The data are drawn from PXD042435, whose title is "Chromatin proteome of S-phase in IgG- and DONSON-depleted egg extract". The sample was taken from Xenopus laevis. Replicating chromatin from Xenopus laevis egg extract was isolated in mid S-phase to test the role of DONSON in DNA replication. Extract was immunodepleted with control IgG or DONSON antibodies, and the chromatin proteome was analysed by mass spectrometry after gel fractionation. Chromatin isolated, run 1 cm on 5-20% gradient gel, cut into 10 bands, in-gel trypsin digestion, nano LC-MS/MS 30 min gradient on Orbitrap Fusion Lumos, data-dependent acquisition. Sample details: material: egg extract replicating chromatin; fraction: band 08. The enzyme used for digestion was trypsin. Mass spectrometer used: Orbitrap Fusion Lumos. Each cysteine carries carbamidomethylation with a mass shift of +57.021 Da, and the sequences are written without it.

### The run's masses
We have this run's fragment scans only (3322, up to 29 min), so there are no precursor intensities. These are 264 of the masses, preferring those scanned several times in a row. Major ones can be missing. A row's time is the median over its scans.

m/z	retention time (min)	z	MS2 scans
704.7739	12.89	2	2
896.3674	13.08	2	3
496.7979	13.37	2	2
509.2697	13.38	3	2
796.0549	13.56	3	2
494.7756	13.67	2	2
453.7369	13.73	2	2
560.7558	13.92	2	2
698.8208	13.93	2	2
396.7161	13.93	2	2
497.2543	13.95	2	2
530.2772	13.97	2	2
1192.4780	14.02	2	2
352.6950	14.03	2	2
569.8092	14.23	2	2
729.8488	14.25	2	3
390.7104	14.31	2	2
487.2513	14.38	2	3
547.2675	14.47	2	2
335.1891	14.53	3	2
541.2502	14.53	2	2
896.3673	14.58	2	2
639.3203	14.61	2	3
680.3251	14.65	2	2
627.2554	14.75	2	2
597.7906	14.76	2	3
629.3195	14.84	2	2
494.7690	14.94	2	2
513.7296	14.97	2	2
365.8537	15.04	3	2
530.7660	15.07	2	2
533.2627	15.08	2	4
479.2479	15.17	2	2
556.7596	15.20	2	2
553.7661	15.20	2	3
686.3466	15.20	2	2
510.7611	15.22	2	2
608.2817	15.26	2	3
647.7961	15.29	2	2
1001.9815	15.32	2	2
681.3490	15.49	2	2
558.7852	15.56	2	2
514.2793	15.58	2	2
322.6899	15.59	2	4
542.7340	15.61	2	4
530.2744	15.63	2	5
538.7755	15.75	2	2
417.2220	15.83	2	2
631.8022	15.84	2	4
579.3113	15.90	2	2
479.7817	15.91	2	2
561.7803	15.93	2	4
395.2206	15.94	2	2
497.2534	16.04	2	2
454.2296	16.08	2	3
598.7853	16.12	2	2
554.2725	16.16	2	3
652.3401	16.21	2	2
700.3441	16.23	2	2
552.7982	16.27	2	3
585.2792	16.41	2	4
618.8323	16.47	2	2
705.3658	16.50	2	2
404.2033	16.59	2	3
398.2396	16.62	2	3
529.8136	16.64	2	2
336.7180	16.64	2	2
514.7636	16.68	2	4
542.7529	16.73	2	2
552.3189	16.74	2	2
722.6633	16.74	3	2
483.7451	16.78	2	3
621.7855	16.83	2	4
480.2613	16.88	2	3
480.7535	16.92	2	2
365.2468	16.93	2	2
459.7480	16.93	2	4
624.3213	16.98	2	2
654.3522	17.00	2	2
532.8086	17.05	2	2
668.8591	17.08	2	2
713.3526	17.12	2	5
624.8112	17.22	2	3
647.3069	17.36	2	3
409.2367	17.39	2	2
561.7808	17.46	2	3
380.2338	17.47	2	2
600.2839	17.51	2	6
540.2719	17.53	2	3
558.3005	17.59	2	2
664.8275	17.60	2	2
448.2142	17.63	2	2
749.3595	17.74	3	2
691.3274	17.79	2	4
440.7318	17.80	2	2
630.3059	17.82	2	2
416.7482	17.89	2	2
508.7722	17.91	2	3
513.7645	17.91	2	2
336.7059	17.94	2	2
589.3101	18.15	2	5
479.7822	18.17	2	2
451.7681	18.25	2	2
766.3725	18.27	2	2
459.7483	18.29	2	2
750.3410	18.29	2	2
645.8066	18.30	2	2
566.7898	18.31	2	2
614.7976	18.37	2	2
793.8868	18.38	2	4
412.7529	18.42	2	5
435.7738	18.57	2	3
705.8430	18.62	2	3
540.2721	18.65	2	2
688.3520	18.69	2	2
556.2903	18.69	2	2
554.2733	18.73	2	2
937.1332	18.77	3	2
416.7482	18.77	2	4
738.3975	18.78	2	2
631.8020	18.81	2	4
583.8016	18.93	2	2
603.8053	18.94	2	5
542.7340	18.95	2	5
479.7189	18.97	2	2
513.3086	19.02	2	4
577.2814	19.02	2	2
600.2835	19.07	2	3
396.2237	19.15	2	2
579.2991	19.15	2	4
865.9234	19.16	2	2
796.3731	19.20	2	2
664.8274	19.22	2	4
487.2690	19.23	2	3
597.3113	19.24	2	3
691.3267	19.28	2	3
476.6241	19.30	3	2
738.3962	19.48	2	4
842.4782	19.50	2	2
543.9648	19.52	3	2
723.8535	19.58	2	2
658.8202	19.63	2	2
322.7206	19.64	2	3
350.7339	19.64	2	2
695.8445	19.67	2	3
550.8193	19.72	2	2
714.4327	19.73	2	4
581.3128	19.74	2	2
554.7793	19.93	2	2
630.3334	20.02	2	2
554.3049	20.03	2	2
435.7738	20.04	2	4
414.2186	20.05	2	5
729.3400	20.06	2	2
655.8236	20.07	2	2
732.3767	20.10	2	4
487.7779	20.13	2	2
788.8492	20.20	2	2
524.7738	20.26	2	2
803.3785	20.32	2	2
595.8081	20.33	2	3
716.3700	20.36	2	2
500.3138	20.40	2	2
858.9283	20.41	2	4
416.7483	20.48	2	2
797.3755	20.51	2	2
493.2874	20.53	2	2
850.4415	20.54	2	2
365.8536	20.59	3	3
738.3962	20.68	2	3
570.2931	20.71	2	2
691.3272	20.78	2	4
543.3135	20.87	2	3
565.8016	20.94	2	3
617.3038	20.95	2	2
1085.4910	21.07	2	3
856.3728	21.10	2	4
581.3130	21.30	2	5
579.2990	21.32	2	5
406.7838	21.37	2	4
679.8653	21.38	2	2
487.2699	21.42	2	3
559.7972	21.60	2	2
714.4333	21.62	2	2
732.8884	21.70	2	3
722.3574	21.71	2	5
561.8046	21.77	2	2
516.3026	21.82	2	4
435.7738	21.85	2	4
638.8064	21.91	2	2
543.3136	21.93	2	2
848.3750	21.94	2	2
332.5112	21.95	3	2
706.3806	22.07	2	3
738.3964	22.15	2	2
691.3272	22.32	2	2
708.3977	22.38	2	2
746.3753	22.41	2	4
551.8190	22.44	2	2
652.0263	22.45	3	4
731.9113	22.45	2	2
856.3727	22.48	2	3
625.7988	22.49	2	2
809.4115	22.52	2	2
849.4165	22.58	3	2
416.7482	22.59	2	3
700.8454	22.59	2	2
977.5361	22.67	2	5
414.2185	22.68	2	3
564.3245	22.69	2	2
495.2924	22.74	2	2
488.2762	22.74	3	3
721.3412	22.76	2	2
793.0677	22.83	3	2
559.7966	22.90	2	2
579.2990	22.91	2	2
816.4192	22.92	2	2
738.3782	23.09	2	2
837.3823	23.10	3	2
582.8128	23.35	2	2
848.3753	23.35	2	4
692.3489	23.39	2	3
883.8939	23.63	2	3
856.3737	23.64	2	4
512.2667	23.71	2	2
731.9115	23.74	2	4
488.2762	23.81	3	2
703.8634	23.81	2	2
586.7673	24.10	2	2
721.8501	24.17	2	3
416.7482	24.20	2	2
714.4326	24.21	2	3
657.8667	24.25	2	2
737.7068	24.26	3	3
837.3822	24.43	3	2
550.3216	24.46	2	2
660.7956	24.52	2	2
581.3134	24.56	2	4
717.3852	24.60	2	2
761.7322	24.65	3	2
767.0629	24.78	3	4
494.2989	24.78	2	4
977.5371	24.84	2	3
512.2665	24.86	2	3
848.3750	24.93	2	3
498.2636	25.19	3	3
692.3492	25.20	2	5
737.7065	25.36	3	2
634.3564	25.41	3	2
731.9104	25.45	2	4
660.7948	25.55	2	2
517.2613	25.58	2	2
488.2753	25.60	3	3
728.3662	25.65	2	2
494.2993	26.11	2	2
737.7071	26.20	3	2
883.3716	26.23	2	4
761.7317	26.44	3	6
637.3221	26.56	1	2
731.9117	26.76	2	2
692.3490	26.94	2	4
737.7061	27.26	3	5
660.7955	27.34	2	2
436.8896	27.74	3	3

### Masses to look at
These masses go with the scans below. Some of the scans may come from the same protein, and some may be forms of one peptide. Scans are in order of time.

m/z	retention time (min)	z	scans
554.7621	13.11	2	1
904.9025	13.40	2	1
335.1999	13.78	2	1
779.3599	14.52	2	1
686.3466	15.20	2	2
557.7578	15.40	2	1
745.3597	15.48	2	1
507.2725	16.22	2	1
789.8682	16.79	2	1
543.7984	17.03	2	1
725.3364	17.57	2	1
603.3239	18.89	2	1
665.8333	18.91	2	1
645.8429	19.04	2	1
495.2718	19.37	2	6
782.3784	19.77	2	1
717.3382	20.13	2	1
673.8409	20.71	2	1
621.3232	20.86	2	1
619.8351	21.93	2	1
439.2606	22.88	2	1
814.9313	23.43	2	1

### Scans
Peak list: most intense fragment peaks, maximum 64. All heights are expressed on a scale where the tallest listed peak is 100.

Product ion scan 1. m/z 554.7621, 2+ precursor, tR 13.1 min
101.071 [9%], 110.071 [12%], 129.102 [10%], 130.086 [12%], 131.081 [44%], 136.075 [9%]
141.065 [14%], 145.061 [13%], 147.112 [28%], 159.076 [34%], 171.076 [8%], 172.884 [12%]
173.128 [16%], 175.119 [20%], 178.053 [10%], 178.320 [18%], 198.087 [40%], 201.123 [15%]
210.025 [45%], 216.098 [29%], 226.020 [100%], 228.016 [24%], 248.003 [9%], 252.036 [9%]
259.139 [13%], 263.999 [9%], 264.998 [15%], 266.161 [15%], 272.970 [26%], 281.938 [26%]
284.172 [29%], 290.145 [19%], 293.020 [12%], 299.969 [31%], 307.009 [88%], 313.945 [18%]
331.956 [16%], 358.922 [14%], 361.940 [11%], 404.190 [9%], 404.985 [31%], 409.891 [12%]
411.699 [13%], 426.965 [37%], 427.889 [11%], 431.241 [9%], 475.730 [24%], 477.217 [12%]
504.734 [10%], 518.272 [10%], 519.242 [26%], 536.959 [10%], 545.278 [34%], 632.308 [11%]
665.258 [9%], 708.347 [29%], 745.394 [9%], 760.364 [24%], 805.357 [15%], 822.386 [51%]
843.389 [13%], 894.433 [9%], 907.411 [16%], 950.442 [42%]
Interpreted peaks:
110.071 → imm(H)
129.102 → y1-H2O+
130.086 → y1-NH3+
131.081 → a2+
136.075 → imm(Y)
141.065 → b2-H2O+
147.112 → y1+
159.076 → b2+
198.087 → b3-H2O+
216.098 → b3+
266.161 → y2-H2O+
284.172 → y2+
411.699 → y6++
431.241 → y3+
475.730 → y8++
519.242 → y9++
545.278 → y4+
708.347 → y5+
805.357 → y6-NH3+
822.386 → y6+
950.442 → y8+
Match: ASGANYNFHK
How sure: 99%

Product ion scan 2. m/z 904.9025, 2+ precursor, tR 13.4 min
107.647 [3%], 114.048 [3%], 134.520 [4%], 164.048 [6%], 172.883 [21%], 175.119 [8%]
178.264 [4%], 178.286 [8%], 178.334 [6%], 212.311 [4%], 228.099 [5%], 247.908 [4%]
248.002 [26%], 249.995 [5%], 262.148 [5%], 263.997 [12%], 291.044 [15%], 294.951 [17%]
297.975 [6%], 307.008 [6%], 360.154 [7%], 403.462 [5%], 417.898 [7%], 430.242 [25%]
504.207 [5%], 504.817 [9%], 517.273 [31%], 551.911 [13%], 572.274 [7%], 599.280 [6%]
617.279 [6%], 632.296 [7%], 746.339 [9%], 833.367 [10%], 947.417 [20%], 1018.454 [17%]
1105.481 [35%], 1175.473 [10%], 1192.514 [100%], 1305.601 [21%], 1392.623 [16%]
Interpreted peaks:
175.119 → y1+
228.099 → b3-H2O+
262.148 → y2+
430.242 → y4+
504.207 → b6+
517.273 → y5+
599.280 → b7-H2O+
617.279 → b7+
632.296 → y6+
746.339 → y7+
833.367 → y8+
947.417 → y9+
1018.454 → y10+
1105.481 → y11+
1175.473 → y12-NH3+
1192.514 → y12+
1305.601 → y13+
1392.623 → y14+
Match: GSTGNSISSANSNDSPASR
How sure: 99%

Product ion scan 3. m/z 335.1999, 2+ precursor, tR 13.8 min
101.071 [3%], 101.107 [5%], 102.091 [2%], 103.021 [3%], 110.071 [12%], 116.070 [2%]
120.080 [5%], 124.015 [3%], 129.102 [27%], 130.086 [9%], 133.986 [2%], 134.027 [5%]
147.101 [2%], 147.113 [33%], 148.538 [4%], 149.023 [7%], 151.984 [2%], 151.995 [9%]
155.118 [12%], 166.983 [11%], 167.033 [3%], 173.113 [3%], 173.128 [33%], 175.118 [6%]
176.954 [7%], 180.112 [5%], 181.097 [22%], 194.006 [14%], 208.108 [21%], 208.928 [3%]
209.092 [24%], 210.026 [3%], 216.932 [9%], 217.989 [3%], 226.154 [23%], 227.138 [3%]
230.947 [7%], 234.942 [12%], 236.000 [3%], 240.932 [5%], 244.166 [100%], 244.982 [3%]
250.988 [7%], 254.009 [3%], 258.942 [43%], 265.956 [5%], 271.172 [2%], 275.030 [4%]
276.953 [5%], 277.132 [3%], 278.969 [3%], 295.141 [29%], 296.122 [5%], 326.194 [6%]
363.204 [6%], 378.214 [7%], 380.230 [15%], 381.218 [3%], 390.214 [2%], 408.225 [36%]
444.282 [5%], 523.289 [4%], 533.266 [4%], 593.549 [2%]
Interpreted peaks: -
Match: no confident match

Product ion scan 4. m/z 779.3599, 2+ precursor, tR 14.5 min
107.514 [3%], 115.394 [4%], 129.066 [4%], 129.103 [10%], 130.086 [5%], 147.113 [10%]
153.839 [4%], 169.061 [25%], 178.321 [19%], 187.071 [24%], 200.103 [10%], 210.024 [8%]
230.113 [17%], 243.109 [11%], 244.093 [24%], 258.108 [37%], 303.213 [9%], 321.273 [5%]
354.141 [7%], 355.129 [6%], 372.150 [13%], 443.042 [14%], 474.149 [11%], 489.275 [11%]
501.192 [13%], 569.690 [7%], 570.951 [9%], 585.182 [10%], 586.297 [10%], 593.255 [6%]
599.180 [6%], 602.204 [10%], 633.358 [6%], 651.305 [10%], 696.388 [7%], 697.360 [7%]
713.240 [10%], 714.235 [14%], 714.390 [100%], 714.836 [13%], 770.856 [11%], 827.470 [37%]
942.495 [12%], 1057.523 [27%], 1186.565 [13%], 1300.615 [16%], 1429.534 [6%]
Interpreted peaks:
129.066 → int(GA)
129.103 → y1-H2O+
130.086 → y1-NH3+
147.113 → y1+
169.061 → b2-H2O+
187.071 → b2+
230.113 → a3+
243.109 → int(GAN)
244.093 → int(NE)
258.108 → b3+
303.213 → y2+
354.141 → b4-H2O+
372.150 → b4+
489.275 → y4+
501.192 → b5+
697.360 → y6-NH3+
713.240 → b7-H2O+
714.390 → y6+
714.836 → y13++
827.470 → y7+
942.495 → y8+
1057.523 → y9+
1186.565 → y10+
1300.615 → y11+
Match: (ac)-SGANEDDLPQGERK
How sure: 99%

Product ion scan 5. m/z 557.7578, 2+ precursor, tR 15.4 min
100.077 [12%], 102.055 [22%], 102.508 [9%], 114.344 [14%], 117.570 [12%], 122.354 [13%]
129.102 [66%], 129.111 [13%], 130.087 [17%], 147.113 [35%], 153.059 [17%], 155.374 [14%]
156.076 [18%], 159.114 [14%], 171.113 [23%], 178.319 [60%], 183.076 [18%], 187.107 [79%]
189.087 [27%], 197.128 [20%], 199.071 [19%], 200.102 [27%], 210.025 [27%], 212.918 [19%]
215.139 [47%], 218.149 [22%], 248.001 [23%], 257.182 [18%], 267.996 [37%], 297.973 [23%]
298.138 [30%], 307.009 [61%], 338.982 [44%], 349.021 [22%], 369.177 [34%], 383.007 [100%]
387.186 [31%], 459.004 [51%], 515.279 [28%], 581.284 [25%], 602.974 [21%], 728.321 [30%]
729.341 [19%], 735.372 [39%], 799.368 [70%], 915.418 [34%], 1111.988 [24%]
Interpreted peaks:
102.055 → a1+
129.102 → y1-H2O+
130.087 → y1-NH3+
147.113 → y1+
189.087 → a2+
199.071 → b2-H2O+
218.149 → y2+
298.138 → b3-H2O+
369.177 → b4-H2O+
387.186 → b4+
581.284 → y5+
728.321 → y6+
799.368 → y7+
Match: ESVAM(ox)ESFAK
How sure: 99%

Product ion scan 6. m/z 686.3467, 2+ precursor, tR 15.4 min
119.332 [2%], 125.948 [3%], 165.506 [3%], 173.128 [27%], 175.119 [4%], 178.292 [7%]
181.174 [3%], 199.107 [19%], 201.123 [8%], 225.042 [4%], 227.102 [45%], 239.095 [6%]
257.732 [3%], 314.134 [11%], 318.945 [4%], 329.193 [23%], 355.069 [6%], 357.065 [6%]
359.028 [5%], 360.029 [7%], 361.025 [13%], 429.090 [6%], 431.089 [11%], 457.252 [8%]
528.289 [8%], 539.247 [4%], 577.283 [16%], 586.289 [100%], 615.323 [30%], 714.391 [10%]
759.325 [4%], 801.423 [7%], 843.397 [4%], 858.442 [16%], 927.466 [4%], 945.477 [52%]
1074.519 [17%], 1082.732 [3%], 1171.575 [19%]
Interpreted peaks:
173.128 → a2+
175.119 → y1+
199.107 → int(PE-CO)
201.123 → b2+
227.102 → int(PE)
314.134 → int(PES)
329.193 → y3+
457.252 → y4+
528.289 → y5+
577.283 → y12-H2O++
586.289 → y12++
615.323 → y6+
714.391 → y7+
801.423 → y8+
858.442 → y9+
927.466 → y10-H2O+
945.477 → y10+
1074.519 → y11+
1171.575 → y12+
Match: SLPESGSVSAQPGR
How sure: 99%

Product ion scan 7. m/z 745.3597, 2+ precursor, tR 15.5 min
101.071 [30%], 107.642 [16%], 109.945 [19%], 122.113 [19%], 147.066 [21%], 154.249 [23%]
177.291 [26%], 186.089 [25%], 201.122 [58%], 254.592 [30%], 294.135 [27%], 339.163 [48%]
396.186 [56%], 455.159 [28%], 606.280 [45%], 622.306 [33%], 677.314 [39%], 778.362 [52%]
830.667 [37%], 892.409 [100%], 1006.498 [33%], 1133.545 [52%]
Interpreted peaks:
101.071 → imm(Q)
186.089 → int(QG)
201.122 → a2+
339.163 → y7++
396.186 → b4-H2O+
606.280 → y6+
622.306 → y13-H2O++
677.314 → y7+
778.362 → y8+
892.409 → y9+
1133.545 → y12+
Match: EVQGALNTAAADDSK
How sure: 90%

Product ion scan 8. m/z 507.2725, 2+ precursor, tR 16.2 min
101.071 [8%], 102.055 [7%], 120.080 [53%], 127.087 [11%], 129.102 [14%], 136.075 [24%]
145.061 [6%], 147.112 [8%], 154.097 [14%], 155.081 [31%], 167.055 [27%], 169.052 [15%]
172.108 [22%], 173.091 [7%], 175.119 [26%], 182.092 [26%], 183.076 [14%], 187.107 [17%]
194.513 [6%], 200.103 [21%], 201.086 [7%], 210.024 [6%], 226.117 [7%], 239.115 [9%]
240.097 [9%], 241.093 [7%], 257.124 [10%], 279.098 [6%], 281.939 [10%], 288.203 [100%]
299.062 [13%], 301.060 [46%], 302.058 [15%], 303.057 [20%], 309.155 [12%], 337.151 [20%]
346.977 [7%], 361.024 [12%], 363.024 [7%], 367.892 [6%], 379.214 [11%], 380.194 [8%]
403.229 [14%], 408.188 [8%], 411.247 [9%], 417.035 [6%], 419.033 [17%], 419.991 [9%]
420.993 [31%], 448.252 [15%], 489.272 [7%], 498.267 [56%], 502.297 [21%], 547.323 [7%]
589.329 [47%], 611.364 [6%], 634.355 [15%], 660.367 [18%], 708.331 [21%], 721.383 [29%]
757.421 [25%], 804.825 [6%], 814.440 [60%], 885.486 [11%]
Interpreted peaks:
101.071 → a1+
127.087 → int(GP-CO)
155.081 → int(GP)
172.108 → a2+
175.119 → y1+
182.092 → b2-H2O+
183.076 → b2-NH3+
187.107 → int(SV)
200.103 → b2+
226.117 → int(AGP)
239.115 → b3-H2O+
240.097 → b3-NH3+
257.124 → b3+
288.203 → y2+
337.151 → b4-NH3+
379.214 → y7++
403.229 → y3+
408.188 → b5-NH3+
498.267 → prec-H2O++
502.297 → y4+
589.329 → y5+
660.367 → y6+
708.331 → b8-H2O+
757.421 → y7+
814.440 → y8+
885.486 → y9+
Match: QAGPASVDLR
How sure: 99%

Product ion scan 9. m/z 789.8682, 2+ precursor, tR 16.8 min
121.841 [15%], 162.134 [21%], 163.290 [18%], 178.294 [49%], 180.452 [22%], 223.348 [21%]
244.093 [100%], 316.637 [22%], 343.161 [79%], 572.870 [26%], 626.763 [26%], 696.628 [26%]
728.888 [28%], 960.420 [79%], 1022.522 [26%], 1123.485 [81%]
Interpreted peaks:
244.093 → b2+
343.161 → b3+
960.420 → y8+
1123.485 → y9+
Match: DQVIYPDTQEDQK
How sure: 90%

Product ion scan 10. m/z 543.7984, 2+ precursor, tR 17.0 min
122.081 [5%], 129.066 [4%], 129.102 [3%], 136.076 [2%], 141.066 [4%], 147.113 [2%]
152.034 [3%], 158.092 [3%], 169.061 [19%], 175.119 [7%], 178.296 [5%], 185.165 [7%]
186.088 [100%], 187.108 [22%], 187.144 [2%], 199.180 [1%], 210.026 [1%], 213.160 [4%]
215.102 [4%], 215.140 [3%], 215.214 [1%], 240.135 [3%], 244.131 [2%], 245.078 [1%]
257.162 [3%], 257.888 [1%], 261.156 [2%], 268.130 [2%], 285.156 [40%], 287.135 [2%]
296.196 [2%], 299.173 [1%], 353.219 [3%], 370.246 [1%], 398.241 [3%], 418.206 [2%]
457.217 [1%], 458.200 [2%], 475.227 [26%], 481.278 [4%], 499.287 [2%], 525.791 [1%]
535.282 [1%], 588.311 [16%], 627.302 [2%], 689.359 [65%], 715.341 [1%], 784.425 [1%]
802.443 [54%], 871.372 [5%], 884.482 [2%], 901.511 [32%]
Interpreted peaks:
129.102 → y1-H2O+
147.113 → y1+
158.092 → a2+
169.061 → b2-NH3+
185.165 → int(VI-CO)
186.088 → b2+
213.160 → int(VI)
257.162 → a3+
268.130 → b3-NH3+
285.156 → b3+
370.246 → a4+
398.241 → b4+
535.282 → prec-NH3++
689.359 → y5+
784.425 → y6-H2O+
802.443 → y6+
884.482 → y7-NH3+
901.511 → y7+
Match: ANVIQREEK
How sure: 65%

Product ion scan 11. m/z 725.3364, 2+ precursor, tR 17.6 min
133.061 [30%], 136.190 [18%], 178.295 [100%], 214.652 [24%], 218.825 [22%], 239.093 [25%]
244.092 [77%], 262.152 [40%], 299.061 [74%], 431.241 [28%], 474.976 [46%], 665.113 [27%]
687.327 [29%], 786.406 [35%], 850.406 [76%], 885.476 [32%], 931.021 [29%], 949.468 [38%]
Interpreted peaks:
244.092 → b2+
262.152 → y2+
786.406 → y7-CH4SO+
850.406 → y7+
885.476 → y8-CH4SO+
949.468 → y8+
Match: DQEQVVM(ox)NLDSR
How sure: 90%

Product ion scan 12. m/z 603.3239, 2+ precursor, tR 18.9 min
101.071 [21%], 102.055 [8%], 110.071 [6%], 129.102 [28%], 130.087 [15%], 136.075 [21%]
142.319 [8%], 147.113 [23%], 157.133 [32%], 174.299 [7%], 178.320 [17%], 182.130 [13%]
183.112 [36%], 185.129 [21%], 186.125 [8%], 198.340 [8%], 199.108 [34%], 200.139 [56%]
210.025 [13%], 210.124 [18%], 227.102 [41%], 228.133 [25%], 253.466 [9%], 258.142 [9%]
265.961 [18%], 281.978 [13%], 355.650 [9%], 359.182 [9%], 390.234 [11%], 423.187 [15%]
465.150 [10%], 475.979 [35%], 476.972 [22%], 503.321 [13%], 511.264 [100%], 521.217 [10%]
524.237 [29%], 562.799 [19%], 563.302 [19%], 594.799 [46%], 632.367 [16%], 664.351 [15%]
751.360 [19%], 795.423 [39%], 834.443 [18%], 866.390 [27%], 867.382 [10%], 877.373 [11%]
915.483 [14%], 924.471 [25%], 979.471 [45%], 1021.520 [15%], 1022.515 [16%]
Interpreted peaks:
102.055 → imm(E)
129.102 → y1-H2O+
130.087 → y1-NH3+
136.075 → imm(Y)
147.113 → y1+
157.133 → a2+
185.129 → b2+
390.234 → y4+
503.321 → y5+
511.264 → y9++
632.367 → y6+
795.423 → y7+
924.471 → y8+
1021.520 → y9+
1022.515 → y9+ iso1
Match: LAPEYEIAATK
How sure: 99%

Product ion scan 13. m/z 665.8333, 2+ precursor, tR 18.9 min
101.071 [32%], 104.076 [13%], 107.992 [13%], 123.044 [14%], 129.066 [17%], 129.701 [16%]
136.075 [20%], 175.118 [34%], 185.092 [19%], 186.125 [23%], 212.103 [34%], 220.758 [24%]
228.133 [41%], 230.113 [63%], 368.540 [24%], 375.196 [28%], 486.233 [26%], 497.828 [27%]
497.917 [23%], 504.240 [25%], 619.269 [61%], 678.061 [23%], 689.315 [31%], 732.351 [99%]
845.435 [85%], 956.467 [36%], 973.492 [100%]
Interpreted peaks:
101.071 → a2+
129.066 → b2+
175.118 → y1+
212.103 → b3-H2O+
230.113 → b3+
375.196 → y3+
486.233 → b5+
504.240 → y4+
619.269 → y5+
732.351 → y6+
845.435 → y7+
956.467 → b9+
973.492 → y8+
Match: GATQQILDEAER
How sure: 99%

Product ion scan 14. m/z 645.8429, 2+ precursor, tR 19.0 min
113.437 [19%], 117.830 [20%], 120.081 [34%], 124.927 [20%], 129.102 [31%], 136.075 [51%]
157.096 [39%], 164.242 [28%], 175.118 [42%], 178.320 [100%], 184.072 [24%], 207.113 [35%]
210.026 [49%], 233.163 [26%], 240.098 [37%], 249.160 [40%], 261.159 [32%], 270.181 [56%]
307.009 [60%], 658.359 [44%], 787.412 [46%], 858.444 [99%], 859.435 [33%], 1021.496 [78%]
Interpreted peaks:
129.102 → a2+
136.075 → imm(Y)
157.096 → b2+
175.118 → y1+
270.181 → b3+
658.359 → y6+
787.412 → y7+
858.444 → y8+
1021.496 → y9+
Match: GVLYAEGQNLAR
How sure: 99%

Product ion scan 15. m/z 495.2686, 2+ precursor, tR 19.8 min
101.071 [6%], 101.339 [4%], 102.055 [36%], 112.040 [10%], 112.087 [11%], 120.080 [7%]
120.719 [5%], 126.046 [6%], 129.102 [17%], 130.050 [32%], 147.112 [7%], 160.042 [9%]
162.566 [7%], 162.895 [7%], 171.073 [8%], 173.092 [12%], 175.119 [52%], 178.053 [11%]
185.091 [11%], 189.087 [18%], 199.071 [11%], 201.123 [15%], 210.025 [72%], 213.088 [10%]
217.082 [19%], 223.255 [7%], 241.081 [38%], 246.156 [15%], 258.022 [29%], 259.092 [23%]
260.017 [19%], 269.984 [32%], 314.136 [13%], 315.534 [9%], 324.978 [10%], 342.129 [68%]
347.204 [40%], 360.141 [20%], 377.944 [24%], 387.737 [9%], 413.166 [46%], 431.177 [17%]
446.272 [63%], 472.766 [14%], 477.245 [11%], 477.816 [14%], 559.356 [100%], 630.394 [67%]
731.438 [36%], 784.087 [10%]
Interpreted peaks:
102.055 → a1+
112.087 → imm(R-NH3)
130.050 → b1+
173.092 → int(TA)
175.119 → y1+
201.123 → int(VT)
241.081 → b2-H2O+
246.156 → y2+
259.092 → b2+
342.129 → b3-H2O+
347.204 → y3+
360.141 → b3+
413.166 → b4-H2O+
431.177 → b4+
446.272 → y4+
559.356 → y5+
630.394 → y6+
731.438 → y7+
Match: (ac)-SETALVTAR
How sure: 99%

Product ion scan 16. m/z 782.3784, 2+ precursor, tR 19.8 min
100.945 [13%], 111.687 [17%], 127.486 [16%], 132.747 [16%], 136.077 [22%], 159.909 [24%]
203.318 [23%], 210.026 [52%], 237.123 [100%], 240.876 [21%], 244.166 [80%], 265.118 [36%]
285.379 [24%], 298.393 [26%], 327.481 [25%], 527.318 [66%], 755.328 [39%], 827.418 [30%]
Interpreted peaks:
136.077 → imm(Y)
237.123 → a2+
244.166 → y2+
265.118 → b2+
527.318 → y5+
Match: TYDPSGDSTLPSVPK
How sure: 60%

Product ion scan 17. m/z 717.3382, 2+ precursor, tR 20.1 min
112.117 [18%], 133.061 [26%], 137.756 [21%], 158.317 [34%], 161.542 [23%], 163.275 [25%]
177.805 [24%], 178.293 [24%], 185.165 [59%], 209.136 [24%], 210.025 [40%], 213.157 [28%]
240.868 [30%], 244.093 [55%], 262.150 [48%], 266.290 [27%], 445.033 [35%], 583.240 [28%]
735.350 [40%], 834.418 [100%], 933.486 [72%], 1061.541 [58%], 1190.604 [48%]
Compared with scan 11, this peptide measures about 16.00 Da lighter. Shared peaks include scan 11's b2+ and y2+. Moved by the same mass: that scan's y7+ to 834.418, y8+ to 933.486.
Interpreted peaks:
244.093 → b2+
262.150 → y2+
583.240 → b5-NH3+
735.350 → y6+
834.418 → y7+
933.486 → y8+
1061.541 → y9+
1190.604 → y10+
Match: DQEQVVMNLDSR
How sure: 99%

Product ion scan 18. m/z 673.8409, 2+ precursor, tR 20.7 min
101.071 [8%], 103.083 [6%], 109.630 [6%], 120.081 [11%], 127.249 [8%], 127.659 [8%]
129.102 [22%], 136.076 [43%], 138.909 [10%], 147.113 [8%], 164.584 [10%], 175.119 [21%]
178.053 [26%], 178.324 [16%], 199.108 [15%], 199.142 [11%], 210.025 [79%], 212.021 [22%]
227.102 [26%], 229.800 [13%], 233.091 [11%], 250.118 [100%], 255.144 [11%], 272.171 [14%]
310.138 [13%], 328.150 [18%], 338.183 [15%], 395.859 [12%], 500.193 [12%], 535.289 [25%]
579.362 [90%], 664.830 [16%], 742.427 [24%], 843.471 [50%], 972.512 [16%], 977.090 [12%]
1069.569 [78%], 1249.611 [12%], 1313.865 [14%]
Interpreted peaks:
136.076 → imm(Y)
175.119 → y1+
199.108 → int(PE-CO)
227.102 → int(PE)
250.118 → a2+
255.144 → y2-NH3+
272.171 → y2+
310.138 → int(PET-H2O)
328.150 → int(PET)
535.289 → y9++
579.362 → y5+
664.830 → prec-H2O++
742.427 → y6+
843.471 → y7+
972.512 → y8+
1069.569 → y9+
Match: NYPETYPPLPR
How sure: 99%

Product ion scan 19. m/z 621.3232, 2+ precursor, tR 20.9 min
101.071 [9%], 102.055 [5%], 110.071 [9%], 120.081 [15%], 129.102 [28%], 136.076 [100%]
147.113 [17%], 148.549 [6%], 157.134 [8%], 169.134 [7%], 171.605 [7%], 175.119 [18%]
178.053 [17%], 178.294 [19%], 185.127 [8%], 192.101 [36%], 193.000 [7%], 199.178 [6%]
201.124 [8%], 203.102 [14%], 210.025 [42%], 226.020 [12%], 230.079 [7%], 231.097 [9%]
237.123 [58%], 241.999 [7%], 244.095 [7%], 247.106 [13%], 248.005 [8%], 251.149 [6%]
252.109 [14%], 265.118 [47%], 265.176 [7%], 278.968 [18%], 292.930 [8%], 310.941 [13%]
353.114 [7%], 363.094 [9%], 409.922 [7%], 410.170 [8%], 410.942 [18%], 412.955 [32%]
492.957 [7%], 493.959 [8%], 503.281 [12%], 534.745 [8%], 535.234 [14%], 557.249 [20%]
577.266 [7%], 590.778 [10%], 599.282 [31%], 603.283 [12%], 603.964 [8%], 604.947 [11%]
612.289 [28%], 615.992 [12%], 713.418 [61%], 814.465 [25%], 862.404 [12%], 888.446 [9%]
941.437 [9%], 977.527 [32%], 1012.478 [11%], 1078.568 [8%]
Interpreted peaks:
101.071 → imm(Q)
129.102 → y1-H2O+
136.076 → imm(Y)
147.113 → y1+
237.123 → a2+
247.106 → b2-H2O+
265.118 → b2+
410.170 → b3-H2O+
503.281 → y4+
713.418 → y6+
814.465 → y7+
977.527 → y8+
1078.568 → y9+
Match: YTYTPIDQLK
How sure: 99%

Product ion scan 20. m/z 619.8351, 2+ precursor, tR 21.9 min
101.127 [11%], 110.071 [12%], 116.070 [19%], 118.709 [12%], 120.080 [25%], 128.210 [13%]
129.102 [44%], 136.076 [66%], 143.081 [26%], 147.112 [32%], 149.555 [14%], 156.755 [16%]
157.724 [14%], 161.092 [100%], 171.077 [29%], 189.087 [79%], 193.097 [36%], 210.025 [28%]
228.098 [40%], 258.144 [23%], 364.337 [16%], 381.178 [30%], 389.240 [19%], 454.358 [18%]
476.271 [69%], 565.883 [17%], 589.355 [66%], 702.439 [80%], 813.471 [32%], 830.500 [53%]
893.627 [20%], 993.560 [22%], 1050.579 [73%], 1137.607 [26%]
Interpreted peaks:
129.102 → y1-H2O+
136.076 → imm(Y)
147.112 → y1+
161.092 → a2+
171.077 → b2-H2O+
189.087 → b2+
228.098 → b3-H2O+
258.144 → y2-H2O+
389.240 → y3+
476.271 → y4+
589.355 → y5+
702.439 → y6+
813.471 → y7-NH3+
830.500 → y7+
993.560 → y8+
1050.579 → y9+
1137.607 → y10+
Match: TSGYQILSLEK
How sure: 99%

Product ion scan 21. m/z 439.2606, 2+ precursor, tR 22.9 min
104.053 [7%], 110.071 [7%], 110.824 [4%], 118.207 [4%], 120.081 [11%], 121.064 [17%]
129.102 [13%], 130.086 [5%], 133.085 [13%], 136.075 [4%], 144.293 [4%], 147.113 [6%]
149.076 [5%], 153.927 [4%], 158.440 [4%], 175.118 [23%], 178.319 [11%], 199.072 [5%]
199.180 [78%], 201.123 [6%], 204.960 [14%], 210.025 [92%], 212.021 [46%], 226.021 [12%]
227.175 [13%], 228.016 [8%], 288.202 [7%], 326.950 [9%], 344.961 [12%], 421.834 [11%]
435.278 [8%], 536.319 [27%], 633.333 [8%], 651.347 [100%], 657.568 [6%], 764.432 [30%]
Interpreted peaks:
120.081 → imm(F)
175.118 → y1+
199.180 → a2+
227.175 → b2+
288.202 → y2+
435.278 → y3+
536.319 → y4+
633.333 → y5-H2O+
651.347 → y5+
764.432 → y6+
Match: LLDTFLR
How sure: 99%

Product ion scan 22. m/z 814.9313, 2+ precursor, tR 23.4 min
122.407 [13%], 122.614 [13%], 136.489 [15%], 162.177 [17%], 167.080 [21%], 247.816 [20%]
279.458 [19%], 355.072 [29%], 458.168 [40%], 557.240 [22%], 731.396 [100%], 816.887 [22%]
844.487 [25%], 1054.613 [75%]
Interpreted peaks:
458.168 → b4-H2O+
557.240 → b5-H2O+
731.396 → y7+
844.487 → y8+
1054.613 → y10+
Match: QMTDVPLIPASDTLK
How sure: 60%

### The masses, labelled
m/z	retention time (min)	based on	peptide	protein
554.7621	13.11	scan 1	ASGANYNFHK	dbnl-a (or a close relative)
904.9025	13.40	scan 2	GSTGNSISSANSNDSPASR	gatad2a.S
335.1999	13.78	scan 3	unassigned	-
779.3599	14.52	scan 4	(ac)-SGANEDDLPQGERK	Protein SCAI (A0A974C5S4)
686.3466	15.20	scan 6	SLPESGSVSAQPGR	a variant or close relative of dbnl-a
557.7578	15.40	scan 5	ESVAM(ox)ESFAK	cct2.S
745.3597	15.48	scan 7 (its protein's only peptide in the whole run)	EVQGALNTAAADDSK	Chromo domain-containing protein (A0A974CMV1) (rests on one peptide)
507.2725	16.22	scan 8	QAGPASVDLR	pdia3.S
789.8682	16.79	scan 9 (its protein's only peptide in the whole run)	DQVIYPDTQEDQK	abcd3.S (rests on one peptide)
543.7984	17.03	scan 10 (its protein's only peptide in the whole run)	ANVIQREEK (uncertain)	bptf.S, if the peptide is right (rests on one peptide)
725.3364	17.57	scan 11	DQEQVVM(ox)NLDSR	BTB domain-containing protein (A0A974HU26)
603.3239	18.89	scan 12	LAPEYEIAATK	pdia3.S
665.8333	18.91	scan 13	GATQQILDEAER	cct2.S
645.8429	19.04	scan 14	GVLYAEGQNLAR	lap3.L
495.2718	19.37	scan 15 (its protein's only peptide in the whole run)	(ac)-SETALVTAR	Vasodilator-stimulated phosphoprotein (A0A8J1LNH7) (rests on one peptide)
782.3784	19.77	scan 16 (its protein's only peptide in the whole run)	TYDPSGDSTLPSVPK (uncertain)	nop58.S, if the peptide is right (rests on one peptide)
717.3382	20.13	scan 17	DQEQVVMNLDSR	BTB domain-containing protein (A0A974HU26)
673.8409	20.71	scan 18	NYPETYPPLPR	Protein SCAI (A0A974C5S4)
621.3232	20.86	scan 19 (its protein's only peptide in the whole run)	YTYTPIDQLK	pot1.L (rests on one peptide)
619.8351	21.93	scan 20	TSGYQILSLEK	BTB domain-containing protein (A0A974HU26)
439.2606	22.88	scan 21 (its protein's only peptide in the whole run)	LLDTFLR	psme4 (or a close relative) (rests on one peptide)
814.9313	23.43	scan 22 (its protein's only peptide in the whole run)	QMTDVPLIPASDTLK (uncertain)	nup93, if the peptide is right (rests on one peptide)

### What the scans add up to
- Scans 1 and 6: 2 peptides of Drebrin-like protein A (dbnl-a, Q7ZXQ9) or of its close relatives.
- Scans 4 and 18: 2 peptides of Protein SCAI (XELAEV_18038452mg, A0A974C5S4). These scans cover residues 328-341 and 846-856 of its 890 residues.
- Scans 5 and 13: 2 peptides of T-complex protein 1 subunit beta (cct2.S, Q8AVB7). These scans cover residues 377-388 and 432-441 of its 535 residues.
- Scans 8 and 12: 2 peptides of Protein disulfide-isomerase (pdia3.S, Q7ZWU3). These scans cover residues 59-69 and 127-136 of its 502 residues.
- Scans 11, 17 and 20: 2 peptides of BTB domain-containing protein (XELAEV_18018540mg, A0A974HU26). These scans cover residues 602-624 of its 656 residues.